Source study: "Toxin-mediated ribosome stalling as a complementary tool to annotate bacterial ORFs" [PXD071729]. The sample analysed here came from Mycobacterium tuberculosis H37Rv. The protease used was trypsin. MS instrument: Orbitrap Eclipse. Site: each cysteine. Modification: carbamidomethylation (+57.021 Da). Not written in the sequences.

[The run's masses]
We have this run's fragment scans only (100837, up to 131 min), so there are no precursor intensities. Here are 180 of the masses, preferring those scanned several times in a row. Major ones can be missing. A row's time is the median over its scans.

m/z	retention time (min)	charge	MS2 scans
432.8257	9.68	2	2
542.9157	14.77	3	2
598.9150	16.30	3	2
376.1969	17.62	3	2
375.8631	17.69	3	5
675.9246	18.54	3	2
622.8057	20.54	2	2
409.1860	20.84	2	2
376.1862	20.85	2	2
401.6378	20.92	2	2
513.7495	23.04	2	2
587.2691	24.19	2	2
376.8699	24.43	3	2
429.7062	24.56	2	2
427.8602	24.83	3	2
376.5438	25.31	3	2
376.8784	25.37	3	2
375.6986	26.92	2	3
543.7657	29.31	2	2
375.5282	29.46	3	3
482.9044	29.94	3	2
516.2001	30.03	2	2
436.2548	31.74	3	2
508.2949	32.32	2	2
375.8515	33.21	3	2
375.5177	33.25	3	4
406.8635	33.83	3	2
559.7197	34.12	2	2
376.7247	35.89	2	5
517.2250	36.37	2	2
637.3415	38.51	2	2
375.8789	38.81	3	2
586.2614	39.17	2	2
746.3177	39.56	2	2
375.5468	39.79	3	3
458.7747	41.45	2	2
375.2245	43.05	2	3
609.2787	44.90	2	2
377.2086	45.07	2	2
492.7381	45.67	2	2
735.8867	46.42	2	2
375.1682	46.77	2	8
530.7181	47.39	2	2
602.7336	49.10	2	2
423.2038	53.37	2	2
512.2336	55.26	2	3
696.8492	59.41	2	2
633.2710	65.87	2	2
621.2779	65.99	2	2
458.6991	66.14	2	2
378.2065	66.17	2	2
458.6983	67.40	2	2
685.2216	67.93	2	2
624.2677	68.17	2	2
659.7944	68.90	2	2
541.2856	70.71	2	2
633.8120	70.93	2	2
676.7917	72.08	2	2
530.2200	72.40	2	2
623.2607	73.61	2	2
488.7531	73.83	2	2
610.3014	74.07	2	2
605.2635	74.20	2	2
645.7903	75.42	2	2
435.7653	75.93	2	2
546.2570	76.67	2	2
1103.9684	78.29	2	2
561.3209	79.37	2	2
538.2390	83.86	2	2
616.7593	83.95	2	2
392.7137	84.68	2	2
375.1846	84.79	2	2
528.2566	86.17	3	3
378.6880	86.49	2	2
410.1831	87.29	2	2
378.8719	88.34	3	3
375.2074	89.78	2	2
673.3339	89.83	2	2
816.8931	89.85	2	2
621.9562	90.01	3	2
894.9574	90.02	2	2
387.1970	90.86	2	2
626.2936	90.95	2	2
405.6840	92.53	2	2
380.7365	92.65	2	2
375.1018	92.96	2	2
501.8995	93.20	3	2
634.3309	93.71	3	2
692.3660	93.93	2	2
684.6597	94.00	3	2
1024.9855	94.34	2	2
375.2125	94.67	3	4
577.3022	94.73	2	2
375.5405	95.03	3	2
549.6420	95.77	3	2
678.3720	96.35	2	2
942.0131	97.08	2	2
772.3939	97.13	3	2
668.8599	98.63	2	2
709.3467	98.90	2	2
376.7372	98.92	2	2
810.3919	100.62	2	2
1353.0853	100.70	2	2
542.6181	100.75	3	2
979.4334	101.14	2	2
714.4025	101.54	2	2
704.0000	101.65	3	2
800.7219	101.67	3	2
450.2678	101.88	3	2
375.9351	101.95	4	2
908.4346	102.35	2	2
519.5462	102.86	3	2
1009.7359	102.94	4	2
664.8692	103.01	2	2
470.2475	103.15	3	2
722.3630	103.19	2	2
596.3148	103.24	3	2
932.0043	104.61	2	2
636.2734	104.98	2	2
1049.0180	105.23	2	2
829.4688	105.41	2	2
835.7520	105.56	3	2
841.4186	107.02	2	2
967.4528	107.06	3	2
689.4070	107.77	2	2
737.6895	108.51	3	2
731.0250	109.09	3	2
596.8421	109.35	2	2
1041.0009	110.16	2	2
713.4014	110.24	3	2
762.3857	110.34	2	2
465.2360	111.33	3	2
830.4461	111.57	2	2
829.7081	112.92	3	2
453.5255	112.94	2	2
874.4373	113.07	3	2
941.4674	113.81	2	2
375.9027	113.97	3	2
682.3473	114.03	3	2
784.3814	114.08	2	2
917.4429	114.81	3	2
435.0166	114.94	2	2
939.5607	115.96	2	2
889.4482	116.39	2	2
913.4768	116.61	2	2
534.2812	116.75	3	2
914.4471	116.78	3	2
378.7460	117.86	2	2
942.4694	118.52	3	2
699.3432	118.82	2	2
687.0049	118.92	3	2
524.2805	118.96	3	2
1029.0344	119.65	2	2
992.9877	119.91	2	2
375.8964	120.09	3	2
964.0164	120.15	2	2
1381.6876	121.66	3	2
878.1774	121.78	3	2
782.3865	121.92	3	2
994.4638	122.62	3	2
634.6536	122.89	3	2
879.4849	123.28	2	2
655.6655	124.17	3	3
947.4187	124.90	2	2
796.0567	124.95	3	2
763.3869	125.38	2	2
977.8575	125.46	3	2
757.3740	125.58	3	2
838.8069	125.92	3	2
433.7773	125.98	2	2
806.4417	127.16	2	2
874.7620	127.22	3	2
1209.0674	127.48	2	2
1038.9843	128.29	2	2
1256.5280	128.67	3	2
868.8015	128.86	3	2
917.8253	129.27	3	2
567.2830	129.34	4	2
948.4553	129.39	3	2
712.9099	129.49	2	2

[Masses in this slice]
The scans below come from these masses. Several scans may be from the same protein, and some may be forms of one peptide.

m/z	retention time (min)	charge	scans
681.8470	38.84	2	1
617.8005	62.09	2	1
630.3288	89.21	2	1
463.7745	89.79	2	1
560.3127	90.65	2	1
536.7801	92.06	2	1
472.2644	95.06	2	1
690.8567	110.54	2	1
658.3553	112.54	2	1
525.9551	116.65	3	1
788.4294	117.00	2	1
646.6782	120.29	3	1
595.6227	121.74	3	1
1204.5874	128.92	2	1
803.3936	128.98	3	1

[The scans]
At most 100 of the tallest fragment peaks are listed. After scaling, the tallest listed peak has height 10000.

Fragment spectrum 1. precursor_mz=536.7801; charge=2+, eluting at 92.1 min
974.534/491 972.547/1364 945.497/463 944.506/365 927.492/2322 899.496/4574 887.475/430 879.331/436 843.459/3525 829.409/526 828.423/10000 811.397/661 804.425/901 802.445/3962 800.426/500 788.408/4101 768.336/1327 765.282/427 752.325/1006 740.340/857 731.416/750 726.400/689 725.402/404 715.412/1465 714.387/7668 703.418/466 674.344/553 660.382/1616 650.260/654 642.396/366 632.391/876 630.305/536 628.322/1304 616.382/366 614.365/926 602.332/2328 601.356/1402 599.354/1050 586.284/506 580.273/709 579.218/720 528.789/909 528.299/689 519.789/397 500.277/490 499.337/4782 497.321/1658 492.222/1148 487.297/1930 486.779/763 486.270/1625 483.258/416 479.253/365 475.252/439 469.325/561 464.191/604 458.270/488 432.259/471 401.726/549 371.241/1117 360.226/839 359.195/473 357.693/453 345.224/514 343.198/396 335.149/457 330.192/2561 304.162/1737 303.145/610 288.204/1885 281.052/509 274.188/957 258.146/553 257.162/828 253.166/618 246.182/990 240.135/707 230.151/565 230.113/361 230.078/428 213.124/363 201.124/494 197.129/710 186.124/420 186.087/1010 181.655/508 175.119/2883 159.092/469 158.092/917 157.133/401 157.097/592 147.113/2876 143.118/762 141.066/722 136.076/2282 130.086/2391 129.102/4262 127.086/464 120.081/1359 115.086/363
Peak labels: y7 at 788.408; y1 at 175.119; y6 at 602.332; y5 at 487.297; b3 at 186.087; y2 at 274.188; a3 at 158.092; y2-NH3 at 257.162; y3 at 345.224; immonium W at 159.092; y8 at 887.475
Suggested sequence: GGAVWDAAAVR (prob. 90%)
Apparently also in the isolation window: RVVAAYANDADECR, 3+, precursor 537.25. Ions: y2 at 335.149; y3 at 464.191; b5 at 497.321; y4 at 579.218; y5 at 650.260; b6 at 660.382; b7 at 731.416; y6 at 765.282; y7 at 879.331

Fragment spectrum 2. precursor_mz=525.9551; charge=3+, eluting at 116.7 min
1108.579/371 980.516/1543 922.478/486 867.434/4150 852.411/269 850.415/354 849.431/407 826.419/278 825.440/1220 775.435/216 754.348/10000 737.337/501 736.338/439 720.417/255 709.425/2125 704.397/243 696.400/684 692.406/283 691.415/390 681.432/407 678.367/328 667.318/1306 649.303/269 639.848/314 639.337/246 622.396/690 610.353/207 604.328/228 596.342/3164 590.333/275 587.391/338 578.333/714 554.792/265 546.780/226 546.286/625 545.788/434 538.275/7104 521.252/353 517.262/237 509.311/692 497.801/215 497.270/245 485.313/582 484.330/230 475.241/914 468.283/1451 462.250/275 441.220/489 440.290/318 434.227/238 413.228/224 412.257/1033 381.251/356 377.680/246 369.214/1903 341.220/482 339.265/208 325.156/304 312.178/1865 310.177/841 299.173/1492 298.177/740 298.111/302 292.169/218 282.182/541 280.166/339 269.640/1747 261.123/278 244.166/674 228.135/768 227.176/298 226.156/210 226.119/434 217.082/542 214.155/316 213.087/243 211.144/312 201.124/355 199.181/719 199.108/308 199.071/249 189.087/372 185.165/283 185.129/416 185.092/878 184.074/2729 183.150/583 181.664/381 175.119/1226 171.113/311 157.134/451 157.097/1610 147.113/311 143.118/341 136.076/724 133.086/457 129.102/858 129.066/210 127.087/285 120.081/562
Peak labels: y6 at 754.348; y4 at 538.275; y7 at 867.434; b6 at 596.342; b7 at 709.425; b4 at 369.214; y2 at 312.178; y4(2+) at 269.640; a2 at 157.097; y8 at 980.516; int. AVQ at 299.173; b5 at 468.283; y5 at 667.318; y1 at 175.119; int. IAVQ at 412.257; b2 at 185.092; int. VQ at 228.135; b3 at 298.177; int. II-CO at 199.181; b6-H2O at 578.333; int. PIAVQ at 509.311; int. PIAVQI at 622.396; int. PI-CO at 183.150; int. SE at 217.082; int. PIA at 282.182; y3 at 441.220; a4 at 341.220; int. IA-CO at 157.134; y6-H2O at 736.338; y9-H2O(2+) at 545.788; int. IA at 185.129; y7-H2O at 849.431; a7 at 681.432; b7-H2O at 691.415; int. SE-CO at 189.087; y9 at 1108.579; int. PIAV at 381.251; int. IS at 201.124; y7-NH3 at 850.415; y4-NH3 at 521.252; int. AV-CO at 143.118; b3-H2O at 280.166; a5 at 440.290; y11(2+) at 639.848; int. PI at 211.144; int. AV at 171.113; y5-H2O(2+) at 325.156; int. II at 227.176; b7-NH3 at 692.406; y5-H2O at 649.303; y9(2+) at 554.792; int. SE-H2O at 199.071; y6(2+) at 377.680; y10(2+) at 604.328
Suggested sequence: SPIAVQIISEPEHR (prob. 99%)

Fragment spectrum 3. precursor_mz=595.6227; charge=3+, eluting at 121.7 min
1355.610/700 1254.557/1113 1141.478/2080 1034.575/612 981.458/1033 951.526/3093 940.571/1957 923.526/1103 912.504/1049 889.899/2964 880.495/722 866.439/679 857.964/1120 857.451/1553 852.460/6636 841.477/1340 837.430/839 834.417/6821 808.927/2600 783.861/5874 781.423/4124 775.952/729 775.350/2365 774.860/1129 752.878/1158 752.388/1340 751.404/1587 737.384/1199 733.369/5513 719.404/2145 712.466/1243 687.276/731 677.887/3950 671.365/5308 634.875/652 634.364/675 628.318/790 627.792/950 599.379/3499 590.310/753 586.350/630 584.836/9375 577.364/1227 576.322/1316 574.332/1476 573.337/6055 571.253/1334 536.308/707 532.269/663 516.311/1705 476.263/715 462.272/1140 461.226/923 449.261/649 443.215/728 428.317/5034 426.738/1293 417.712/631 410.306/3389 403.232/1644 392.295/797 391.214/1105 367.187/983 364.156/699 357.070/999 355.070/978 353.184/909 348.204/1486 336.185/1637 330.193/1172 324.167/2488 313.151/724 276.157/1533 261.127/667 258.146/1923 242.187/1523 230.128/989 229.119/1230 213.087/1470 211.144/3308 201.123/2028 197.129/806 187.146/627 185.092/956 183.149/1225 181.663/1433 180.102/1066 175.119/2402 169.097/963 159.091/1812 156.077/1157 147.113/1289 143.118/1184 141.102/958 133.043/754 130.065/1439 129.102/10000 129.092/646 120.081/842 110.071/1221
Peak labels: y6 at 671.365; y3 at 324.167; immonium W at 159.091; y6(2+) at 336.185; y8 at 841.477; immonium H at 110.071; y1 at 156.077; y9 at 912.504; a2 at 230.128; y4 at 461.226; b6 at 687.276; y4-H2O at 443.215
Suggested sequence: WAGQDEWAAVPLHPAH (prob. 90%)
Apparently also in the isolation window: APLLRDDAVTCGLIDR, 3+, precursor 595.65. Ions: b2 at 169.097; y1 at 175.119; y3 at 403.232; y5 at 573.337; y6 at 733.369; b7 at 781.423; y7 at 834.417; b8 at 852.460; b9 at 951.526

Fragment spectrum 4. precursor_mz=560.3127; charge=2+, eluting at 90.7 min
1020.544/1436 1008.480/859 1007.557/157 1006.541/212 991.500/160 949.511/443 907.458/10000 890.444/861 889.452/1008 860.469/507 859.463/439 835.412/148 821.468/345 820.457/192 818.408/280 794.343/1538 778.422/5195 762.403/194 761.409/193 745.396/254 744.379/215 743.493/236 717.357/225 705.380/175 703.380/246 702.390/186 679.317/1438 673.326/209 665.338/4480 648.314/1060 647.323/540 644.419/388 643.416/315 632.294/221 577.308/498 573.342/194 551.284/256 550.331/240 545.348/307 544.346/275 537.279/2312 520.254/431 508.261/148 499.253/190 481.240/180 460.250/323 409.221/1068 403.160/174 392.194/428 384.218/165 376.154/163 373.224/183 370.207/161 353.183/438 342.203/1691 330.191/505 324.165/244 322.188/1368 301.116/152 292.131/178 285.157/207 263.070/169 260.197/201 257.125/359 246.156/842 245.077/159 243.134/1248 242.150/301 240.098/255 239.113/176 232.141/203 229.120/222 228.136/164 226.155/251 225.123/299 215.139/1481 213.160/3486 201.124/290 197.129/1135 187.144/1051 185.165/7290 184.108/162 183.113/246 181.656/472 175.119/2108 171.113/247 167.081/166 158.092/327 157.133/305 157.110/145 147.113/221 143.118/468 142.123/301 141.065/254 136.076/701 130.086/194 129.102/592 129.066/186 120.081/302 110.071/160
Peak labels: y7 at 907.458; a2 at 185.165; y6 at 778.422; y5 at 665.338; b2 at 213.160; y4 at 537.279; y1 at 175.119; b3 at 342.203; int. LE-CO at 215.139; y8 at 1020.544; int. LE at 243.134; y3 at 409.221; y5-NH3 at 648.314; y7-H2O at 889.452; y7-NH3 at 890.444; y2 at 246.156; immonium Y at 136.076; y4-NH3 at 520.254; y3-NH3 at 392.194; int. QQ at 257.125; y1-NH3 at 158.092; int. IQ at 242.150; int. LE-H2O at 225.123; int. EIQQ at 499.253; int. QY at 292.131; int. IQQ at 370.207; y1-H2O at 157.110
Suggested sequence: VLEIQQYAR (prob. 99%)

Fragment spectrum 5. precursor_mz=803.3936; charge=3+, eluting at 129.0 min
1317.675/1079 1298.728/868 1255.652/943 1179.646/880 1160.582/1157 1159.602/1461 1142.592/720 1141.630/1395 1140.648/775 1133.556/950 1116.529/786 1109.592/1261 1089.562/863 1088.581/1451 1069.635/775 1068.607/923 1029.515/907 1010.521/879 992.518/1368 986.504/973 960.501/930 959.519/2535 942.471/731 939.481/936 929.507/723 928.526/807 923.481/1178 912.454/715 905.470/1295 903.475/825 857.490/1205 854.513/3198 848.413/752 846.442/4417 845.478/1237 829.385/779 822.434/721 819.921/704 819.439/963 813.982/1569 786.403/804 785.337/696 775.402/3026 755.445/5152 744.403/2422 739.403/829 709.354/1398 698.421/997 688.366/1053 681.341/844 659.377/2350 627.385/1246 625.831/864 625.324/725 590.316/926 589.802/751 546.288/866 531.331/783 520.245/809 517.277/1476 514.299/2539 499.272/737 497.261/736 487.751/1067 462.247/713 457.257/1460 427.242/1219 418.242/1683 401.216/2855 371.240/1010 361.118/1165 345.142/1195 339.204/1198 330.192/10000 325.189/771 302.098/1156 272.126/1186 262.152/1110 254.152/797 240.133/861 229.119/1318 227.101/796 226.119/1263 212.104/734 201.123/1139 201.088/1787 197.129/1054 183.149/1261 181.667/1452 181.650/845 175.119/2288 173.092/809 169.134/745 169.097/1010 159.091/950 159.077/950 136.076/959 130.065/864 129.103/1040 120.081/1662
Peak labels: y8 at 846.442; y7 at 775.402; y4-NH3 at 401.216; y5-NH3 at 514.299; y9 at 959.519; y1 at 175.119; b2 at 201.088; y4 at 418.242; immonium F at 120.081; y11 at 1159.602; y10 at 1088.581; b3 at 272.126; y22-NH3(2+) at 1160.582; y2 at 262.152; y13 at 1317.675; y19-H2O(2+) at 986.504; a2 at 173.092; b5 at 520.245; y5 at 531.331; b8-H2O at 829.385; b9-H2O at 942.471; y11-NH3 at 1142.592
Suggested sequence: AEAFTTPELMSAAEIADELGVSR (prob. 99%)

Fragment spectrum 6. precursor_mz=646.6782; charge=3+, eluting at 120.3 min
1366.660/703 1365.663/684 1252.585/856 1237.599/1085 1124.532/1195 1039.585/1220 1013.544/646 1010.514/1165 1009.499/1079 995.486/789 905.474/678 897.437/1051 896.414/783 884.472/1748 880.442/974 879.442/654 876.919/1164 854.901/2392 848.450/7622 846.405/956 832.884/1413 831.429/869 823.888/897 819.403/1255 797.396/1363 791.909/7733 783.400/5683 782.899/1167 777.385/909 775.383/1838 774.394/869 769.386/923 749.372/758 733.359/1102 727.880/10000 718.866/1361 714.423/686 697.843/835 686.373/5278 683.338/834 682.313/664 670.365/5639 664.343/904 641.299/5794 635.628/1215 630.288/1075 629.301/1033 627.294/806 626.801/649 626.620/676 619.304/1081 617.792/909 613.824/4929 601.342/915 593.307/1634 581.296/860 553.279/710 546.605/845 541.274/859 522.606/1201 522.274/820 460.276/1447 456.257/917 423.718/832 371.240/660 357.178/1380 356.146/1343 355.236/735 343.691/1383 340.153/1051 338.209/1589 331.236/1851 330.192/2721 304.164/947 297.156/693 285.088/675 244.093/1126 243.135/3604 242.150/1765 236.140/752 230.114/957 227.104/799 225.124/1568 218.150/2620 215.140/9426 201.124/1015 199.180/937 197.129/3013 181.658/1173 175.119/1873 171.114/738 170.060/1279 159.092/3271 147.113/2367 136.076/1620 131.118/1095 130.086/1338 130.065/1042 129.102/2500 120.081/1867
Peak labels: y13(2+) at 727.880; a2 at 215.140; y14(2+) at 791.909; y15(2+) at 848.450; y14-NH3(2+) at 783.400; y12(2+) at 670.365; y6 at 686.373; y11(2+) at 613.824; b2 at 243.135; y2 at 218.150; y1-H2O at 129.102; y1 at 147.113; y3 at 331.236; int. LQ at 242.150; y8 at 884.472; b3-H2O at 338.209; b2-H2O at 225.124; y4 at 460.276; y6(2+) at 343.691; int. LQD at 357.178; int. PEE at 356.146; y1-NH3 at 130.086; y14-H2O(2+) at 782.899; int. QD at 244.093; y2-NH3 at 201.124; int. LGRE at 456.257; b5-H2O at 581.296; int. EP at 227.104; int. LG at 171.114; int. LLQ at 355.236
Suggested sequence: ELLQDLGREPTPEELAK (prob. 99%)

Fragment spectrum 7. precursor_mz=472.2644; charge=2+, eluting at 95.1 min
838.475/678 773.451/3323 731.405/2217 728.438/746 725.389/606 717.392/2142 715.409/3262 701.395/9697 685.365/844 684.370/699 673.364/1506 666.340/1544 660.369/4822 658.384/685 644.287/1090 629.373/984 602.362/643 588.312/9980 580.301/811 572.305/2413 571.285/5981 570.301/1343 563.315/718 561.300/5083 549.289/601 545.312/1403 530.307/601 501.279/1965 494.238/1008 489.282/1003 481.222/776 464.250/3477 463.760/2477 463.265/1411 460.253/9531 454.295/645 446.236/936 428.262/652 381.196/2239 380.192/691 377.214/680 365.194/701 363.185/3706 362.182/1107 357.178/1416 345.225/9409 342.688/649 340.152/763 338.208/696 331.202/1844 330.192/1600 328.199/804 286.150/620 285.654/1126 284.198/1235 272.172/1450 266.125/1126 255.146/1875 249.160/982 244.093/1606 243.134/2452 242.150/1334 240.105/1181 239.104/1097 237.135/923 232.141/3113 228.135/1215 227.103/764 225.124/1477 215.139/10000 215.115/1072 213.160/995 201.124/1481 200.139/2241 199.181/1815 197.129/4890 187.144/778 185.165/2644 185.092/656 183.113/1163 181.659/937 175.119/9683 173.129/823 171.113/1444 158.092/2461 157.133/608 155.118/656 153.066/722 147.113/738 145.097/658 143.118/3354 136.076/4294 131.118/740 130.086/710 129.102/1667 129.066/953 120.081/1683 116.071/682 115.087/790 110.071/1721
Peak labels: a2 at 215.139; y5 at 588.312; y6 at 701.395; y1 at 175.119; y4 at 460.253; y3 at 345.225; y5-NH3 at 571.285; int. LG-CO at 143.118; y2 at 232.141; y1-NH3 at 158.092; b2 at 243.134; int. QD at 244.093; b2-H2O at 225.124; int. LG at 171.113; int. LQD at 357.178; y5-H2O at 570.301; int. LQ at 242.150; y5-H2O(2+) at 285.654; y2-NH3 at 215.115; y3-NH3 at 328.199; y6-NH3 at 684.370; b3-H2O at 338.208; y6-NH3(2+) at 342.688; y5-NH3(2+) at 286.150
Suggested sequence: ELLQDLGR (prob. 99%)
Apparently also in the isolation window: GAHVELDEVSTTR, 3+, precursor 471.91. Ions: b2 at 129.066; b3 at 266.125; b4 at 365.194; y3 at 377.214; y4 at 464.250; b5 at 494.238; y5 at 563.315

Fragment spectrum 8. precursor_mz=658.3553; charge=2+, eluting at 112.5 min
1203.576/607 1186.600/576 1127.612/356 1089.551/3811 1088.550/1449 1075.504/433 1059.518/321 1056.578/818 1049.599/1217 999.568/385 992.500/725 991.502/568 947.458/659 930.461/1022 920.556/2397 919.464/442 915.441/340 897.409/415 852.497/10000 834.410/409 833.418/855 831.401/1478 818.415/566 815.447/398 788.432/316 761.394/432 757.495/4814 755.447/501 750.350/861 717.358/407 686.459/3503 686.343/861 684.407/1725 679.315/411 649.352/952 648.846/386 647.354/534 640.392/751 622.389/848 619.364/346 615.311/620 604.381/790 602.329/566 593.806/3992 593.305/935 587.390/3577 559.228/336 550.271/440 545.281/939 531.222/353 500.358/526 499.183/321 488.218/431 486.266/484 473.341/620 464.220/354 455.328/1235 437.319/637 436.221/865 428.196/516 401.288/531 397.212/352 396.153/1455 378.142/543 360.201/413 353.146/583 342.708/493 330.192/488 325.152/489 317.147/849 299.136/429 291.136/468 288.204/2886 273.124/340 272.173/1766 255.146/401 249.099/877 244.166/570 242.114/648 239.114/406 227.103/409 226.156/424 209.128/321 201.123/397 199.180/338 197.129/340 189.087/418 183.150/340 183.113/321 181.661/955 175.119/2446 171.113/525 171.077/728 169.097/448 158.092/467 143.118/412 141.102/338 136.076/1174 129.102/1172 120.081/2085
Peak labels: y8 at 852.497; y2 at 288.204; y1 at 175.119; immonium F at 120.081; y6 at 684.407; p-H2O(2+) at 649.352; a5 at 436.221; b4 at 317.147; y10 at 1056.578; b2-H2O at 171.077; b3-H2O at 242.114; y7 at 755.447; y6(2+) at 342.708; y1-NH3 at 158.092; b4-H2O at 299.136; b2 at 189.087; y9 at 999.568; y11 at 1127.612; b5 at 464.220; int. PLAD at 397.212
Suggested sequence: STAGFPAPLADLR (prob. 99%)
Apparently also in the isolation window: VRDYINGEQFAELM(ox)DR, 3+, precursor 657.98. Ions: y4 at 550.271; b5 at 647.354; y5 at 679.315; y6 at 750.350; b6 at 761.394; b7 at 818.415; b8 at 947.458

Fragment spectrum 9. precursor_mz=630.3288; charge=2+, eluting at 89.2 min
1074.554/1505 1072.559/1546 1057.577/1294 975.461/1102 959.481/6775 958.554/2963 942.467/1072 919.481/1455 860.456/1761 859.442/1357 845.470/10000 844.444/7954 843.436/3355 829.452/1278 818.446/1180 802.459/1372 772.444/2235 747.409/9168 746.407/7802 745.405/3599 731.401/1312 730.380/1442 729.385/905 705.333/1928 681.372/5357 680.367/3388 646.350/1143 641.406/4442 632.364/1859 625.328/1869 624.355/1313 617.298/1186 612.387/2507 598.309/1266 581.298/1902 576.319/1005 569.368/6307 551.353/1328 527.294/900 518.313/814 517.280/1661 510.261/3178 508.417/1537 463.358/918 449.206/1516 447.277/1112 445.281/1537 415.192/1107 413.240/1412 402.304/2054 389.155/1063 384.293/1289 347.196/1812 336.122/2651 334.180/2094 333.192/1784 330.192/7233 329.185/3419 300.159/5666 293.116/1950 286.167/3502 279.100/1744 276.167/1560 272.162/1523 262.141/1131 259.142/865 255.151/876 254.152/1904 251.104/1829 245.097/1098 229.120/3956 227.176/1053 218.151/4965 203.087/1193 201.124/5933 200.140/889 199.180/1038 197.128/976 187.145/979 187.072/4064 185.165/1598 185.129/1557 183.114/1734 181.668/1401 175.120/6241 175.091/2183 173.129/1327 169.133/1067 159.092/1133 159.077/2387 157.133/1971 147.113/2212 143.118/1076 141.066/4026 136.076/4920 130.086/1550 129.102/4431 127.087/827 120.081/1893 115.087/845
Peak labels: y2-NH3 at 201.124; y2 at 218.151; y6 at 641.406; y1-H2O at 129.102; y3-NH3 at 329.185; y7 at 772.444; y1 at 147.113; a2 at 175.091; y1-NH3 at 130.086; y4 at 445.281; y10 at 1057.577; b2 at 203.087; b4 at 389.155; y2-H2O at 200.140
Suggested sequence: MAGEVMPVVQAK (prob. 90%)
Apparently also in the isolation window: ADIDYGLYEAK, 2+, precursor 629.30. Ions: b2 at 187.072; b3 at 300.159; y3 at 347.196; y4 at 510.261; y6 at 680.367; y7 at 843.436

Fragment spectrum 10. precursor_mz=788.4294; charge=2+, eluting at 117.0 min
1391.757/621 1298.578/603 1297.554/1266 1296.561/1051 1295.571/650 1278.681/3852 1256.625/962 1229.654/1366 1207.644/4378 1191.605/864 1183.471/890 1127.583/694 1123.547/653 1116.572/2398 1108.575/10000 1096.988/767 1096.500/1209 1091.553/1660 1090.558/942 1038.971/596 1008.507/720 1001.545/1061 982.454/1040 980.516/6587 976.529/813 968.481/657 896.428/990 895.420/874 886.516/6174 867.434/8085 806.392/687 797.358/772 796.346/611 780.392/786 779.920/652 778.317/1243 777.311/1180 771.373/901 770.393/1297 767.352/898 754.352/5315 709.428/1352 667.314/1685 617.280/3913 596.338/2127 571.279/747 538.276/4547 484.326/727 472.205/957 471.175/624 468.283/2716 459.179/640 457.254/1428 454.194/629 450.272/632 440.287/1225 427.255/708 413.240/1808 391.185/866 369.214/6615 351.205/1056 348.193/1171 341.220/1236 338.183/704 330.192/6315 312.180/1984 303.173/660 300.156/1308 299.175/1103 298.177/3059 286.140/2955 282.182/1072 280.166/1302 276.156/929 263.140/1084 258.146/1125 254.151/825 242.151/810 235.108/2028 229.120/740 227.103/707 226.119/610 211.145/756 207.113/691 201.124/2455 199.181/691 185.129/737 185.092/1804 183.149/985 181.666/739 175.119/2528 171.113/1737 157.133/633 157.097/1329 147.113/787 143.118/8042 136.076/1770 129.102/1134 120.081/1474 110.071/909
The same neutral mass as scan 2, at another charge and at about the same time. The peaks in common include scan 2's y1, y2, y4, y5, y6, y7, y8 and y9.
Peak labels: y9 at 1108.575; y7 at 867.434; b4 at 369.214; y8 at 980.516; y6 at 754.352; y4 at 538.276; y10 at 1207.644; y11 at 1278.681; b3 at 298.177; b5 at 468.283; y1 at 175.119; int. IS at 201.124; b6 at 596.338; y2 at 312.180; b2 at 185.092; y5 at 667.314; y9-NH3 at 1091.553; b7 at 709.428; a2 at 157.097; b3-H2O at 280.166; a4 at 341.220; a5 at 440.287; int. PIA at 282.182; b4-H2O at 351.205; int. PI-CO at 183.149; y9-H2O at 1090.558; immonium H at 110.071; int. QI at 242.151; int. PI at 211.145; int. IA at 185.129; int. EP at 227.103; p-NH3(2+) at 779.920; int. IA-CO at 157.133; b5-H2O at 450.272; y12 at 1391.757
Suggested sequence: SPIAVQIISEPEHR (prob. 99%)
Apparently also in the isolation window: GIDIDDVTHVINYQCPEDEK, 3+, precursor 787.36. Ions: y1 at 147.113; b2 at 171.113; y2 at 276.156; b3 at 286.140; y3 at 391.185; y5 at 617.280; y6 at 777.311

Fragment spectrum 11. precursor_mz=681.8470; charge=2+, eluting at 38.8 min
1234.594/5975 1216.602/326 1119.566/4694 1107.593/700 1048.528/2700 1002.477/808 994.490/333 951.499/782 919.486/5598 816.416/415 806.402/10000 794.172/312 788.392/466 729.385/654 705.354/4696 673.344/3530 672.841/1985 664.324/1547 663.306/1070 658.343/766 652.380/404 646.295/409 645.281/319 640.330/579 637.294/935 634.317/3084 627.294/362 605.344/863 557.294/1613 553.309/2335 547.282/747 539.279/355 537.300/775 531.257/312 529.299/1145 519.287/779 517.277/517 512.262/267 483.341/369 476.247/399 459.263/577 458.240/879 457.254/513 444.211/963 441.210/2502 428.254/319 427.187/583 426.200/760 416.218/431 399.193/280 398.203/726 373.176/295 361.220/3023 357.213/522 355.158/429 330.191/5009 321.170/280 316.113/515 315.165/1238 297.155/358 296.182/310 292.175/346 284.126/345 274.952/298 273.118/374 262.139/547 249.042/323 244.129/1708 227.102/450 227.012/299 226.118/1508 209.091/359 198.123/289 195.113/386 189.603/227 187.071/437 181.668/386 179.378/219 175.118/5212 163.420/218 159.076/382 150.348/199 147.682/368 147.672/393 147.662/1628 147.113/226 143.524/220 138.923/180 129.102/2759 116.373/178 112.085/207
Peak labels: y8 at 806.402; y12 at 1234.594; y9 at 919.486; y1 at 175.118; y7 at 705.354; y11 at 1119.566; y6 at 634.317; y3 at 361.220; y10 at 1048.528; p-H2O(2+) at 672.841; b2 at 244.129; b5 at 557.294; b2-H2O at 226.118; b3 at 315.165; a5 at 529.299; b4 at 444.211; y4-H2O at 458.240; b10 at 1002.477; b6 at 658.343; b4-H2O at 426.200; y5 at 547.282; b7 at 729.385; b4-NH3 at 427.187; b6-H2O at 640.330; int. DAE at 316.113; y8-H2O at 788.392; b2-NH3 at 227.102; int. DA at 187.071; a4 at 416.218; b8 at 816.416; y4 at 476.247; int. AS at 159.076; b3-H2O at 297.155; b5-H2O at 539.279; int. ADSV at 373.176
Suggested sequence: KDAELTASADSVR (prob. 99%)

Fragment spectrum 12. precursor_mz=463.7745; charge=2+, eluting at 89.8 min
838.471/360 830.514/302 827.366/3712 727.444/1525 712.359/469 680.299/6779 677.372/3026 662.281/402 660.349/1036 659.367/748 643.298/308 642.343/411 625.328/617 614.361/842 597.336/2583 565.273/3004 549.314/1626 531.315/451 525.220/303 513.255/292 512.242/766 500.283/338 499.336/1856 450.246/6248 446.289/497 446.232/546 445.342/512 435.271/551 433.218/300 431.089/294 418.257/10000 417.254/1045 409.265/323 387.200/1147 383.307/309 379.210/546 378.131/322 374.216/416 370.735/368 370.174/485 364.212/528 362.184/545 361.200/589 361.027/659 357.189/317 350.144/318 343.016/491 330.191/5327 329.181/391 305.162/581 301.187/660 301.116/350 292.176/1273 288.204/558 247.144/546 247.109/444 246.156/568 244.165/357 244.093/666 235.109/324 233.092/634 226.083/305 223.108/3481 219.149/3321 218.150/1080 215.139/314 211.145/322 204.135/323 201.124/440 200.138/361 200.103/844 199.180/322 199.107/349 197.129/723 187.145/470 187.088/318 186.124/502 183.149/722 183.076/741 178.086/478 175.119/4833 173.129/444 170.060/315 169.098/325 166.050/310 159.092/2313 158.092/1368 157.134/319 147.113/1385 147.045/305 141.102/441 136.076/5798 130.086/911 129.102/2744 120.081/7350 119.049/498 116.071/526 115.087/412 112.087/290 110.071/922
Peak labels: y1-H2O at 129.102; y5-NH3 at 597.336; y4 at 499.336; y6 at 727.444; y1 at 147.113; y1-NH3 at 130.086; b2 at 200.103; y5 at 614.361; b2-NH3 at 183.076; y7-NH3 at 838.471; y2 at 244.165; immonium R-NH3 at 112.087
Suggested sequence: AQLDVRPK (prob. 90%)
Apparently also in the isolation window: VFDDAGFR, 2+, precursor 463.72. Ions: y1 at 175.119; b2 at 247.144; y3 at 379.210; y4 at 450.246; y5 at 565.273; y6 at 680.299; y7 at 827.366

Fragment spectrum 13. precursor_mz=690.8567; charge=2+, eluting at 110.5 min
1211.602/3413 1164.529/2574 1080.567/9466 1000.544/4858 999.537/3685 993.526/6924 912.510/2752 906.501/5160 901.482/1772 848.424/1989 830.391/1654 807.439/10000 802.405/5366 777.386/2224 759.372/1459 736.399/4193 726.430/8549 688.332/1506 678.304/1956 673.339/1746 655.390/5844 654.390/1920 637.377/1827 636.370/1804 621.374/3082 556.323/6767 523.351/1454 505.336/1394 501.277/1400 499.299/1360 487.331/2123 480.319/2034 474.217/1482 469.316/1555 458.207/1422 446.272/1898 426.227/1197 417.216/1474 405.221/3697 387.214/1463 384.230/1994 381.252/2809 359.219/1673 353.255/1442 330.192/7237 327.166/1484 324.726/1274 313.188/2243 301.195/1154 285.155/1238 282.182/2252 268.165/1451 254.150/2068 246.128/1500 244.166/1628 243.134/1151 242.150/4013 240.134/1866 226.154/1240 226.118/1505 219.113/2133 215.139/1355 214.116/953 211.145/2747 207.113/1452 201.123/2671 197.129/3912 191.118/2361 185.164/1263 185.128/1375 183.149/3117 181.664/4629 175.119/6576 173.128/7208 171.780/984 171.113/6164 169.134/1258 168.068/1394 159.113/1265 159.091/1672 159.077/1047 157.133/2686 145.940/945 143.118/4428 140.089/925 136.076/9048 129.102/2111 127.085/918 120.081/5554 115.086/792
Peak labels: immonium Y at 136.076; y8 at 726.430; y6 at 556.323; y1 at 175.119; y7 at 655.390; immonium F at 120.081; y10 at 999.537; y9 at 912.510; a2 at 191.118; b2 at 219.113; int. VGP at 254.150; immonium W at 159.091; int. GPA at 226.118; int. PAV at 268.165; y5 at 499.299
Suggested sequence: FAYSWAVGPAVGR (prob. 99%)
Apparently also in the isolation window: VAMSSVADYLAVR, 2+, precursor 691.36. Ions: b2 at 171.113; y5 at 621.374; y6 at 736.399; y7 at 807.439; y8 at 906.501; y10 at 1080.567; y11 at 1211.602

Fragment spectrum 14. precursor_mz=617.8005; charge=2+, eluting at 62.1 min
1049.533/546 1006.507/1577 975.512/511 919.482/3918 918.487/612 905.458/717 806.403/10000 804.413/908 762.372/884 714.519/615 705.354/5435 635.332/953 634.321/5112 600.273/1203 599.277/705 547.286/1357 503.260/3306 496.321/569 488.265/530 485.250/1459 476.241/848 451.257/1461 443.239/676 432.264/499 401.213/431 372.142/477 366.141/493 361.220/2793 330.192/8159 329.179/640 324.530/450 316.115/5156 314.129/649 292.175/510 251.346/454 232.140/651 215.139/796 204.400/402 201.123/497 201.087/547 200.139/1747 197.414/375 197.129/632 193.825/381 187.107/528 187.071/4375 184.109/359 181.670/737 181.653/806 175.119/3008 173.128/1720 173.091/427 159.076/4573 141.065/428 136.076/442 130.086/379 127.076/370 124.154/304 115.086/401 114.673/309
Relative to scan 11, the neutral mass is about 128.09 Da lighter. Shared peaks include scan 11's y1, y3, y4, y5, y6, y7, y8 and y9. Moved by the same mass: that scan's b3 to 187.071 (b2 here), b4 to 316.115 (b3 here).
Peak labels: y8 at 806.403; y7 at 705.354; b3 at 316.115; y6 at 634.321; a2 at 159.076; b2 at 187.071; y9 at 919.482; y1 at 175.119; y3 at 361.220; y5 at 547.286; y4 at 476.241; int. LT at 215.139; int. LT-H2O at 197.129; int. AE at 201.087; int. SV at 187.107; int. TA at 173.091
Suggested sequence: DAELTASADSVR (prob. 99%)

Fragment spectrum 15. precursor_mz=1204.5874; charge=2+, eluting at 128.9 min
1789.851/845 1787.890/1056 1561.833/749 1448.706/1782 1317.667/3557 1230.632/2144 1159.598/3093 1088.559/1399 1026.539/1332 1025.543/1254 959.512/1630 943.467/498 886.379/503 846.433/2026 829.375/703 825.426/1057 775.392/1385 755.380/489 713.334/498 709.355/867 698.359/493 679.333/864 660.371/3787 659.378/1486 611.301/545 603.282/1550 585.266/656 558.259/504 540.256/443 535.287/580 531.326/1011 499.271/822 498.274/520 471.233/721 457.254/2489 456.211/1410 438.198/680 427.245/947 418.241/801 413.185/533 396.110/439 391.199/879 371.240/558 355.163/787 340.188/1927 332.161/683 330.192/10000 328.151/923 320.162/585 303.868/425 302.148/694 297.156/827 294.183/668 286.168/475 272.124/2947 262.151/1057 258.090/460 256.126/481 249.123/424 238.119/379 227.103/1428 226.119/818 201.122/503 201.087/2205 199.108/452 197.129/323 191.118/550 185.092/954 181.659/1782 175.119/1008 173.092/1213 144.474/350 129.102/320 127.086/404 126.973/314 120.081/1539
Same neutral mass as scan 5, in a different charge state and at about the same time. Shared peaks include scan 5's y4, y5, y7, y8, y9, y10, y11 and y13.
Peak labels: y6 at 660.371; y13 at 1317.667; y11 at 1159.598; b3 at 272.124; b2 at 201.087; y12 at 1230.632; y8 at 846.433; int. PEL at 340.188; y14 at 1448.706; y9 at 959.512; b6-H2O at 603.282; immonium F at 120.081; int. PE at 227.103; y10 at 1088.559; y7 at 775.392; a2 at 173.092; y2 at 262.151; y17 at 1787.890; y5 at 531.326; y1 at 175.119; int. TPE at 328.151; y4 at 418.241; b8-H2O at 829.375; int. AFT-H2O at 302.148; int. AFT at 320.162; int. PELMS at 558.259; int. TP at 199.108; int. FT at 249.123
Suggested sequence: AEAFTTPELMSAAEIADELGVSR (prob. 99%)

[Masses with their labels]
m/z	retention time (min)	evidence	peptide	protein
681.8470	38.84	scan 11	KDAELTASADSVR	sigA
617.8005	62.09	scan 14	DAELTASADSVR	sigA
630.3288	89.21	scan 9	MAGEVMPVVQAK	Helix-turn-helix domain-containing protein (I6YDM0)
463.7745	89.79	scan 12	AQLDVRPK	Rv1847
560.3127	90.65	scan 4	VLEIQQYAR	sigA
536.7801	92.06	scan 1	GGAVWDAAAVR	Helix-turn-helix domain-containing protein (I6YDM0)
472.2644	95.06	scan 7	ELLQDLGR	sigA
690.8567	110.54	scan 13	FAYSWAVGPAVGR	Helix-turn-helix domain-containing protein (I6YDM0)
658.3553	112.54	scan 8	STAGFPAPLADLR	Helix-turn-helix domain-containing protein (I6YDM0)
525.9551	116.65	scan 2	SPIAVQIISEPEHR	Helix-turn-helix domain-containing protein (I6YDM0)
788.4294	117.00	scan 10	SPIAVQIISEPEHR	Helix-turn-helix domain-containing protein (I6YDM0)
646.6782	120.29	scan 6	ELLQDLGREPTPEELAK	sigA
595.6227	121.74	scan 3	WAGQDEWAAVPLHPAH	Helix-turn-helix domain-containing protein (I6YDM0)
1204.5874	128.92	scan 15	AEAFTTPELMSAAEIADELGVSR	Helix-turn-helix domain-containing protein (I6YDM0)
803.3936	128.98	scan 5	AEAFTTPELMSAAEIADELGVSR	Helix-turn-helix domain-containing protein (I6YDM0)

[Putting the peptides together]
- Scans 1, 2, 3, 5, 8, 9, 10, 13 and 15: 7 peptides of Helix-turn-helix domain-containing protein (Rv2516c, I6YDM0). These scans cover residues 61-86, 89-111, 119-142, 162-174 and 252-267 of its 267 residues.
- Scans 4, 6, 7, 11 and 14: 5 peptides of RNA polymerase sigma factor SigA (sigA, P9WGI1). These scans cover residues 217-229, 385-401 and 410-418 of its 528 residues.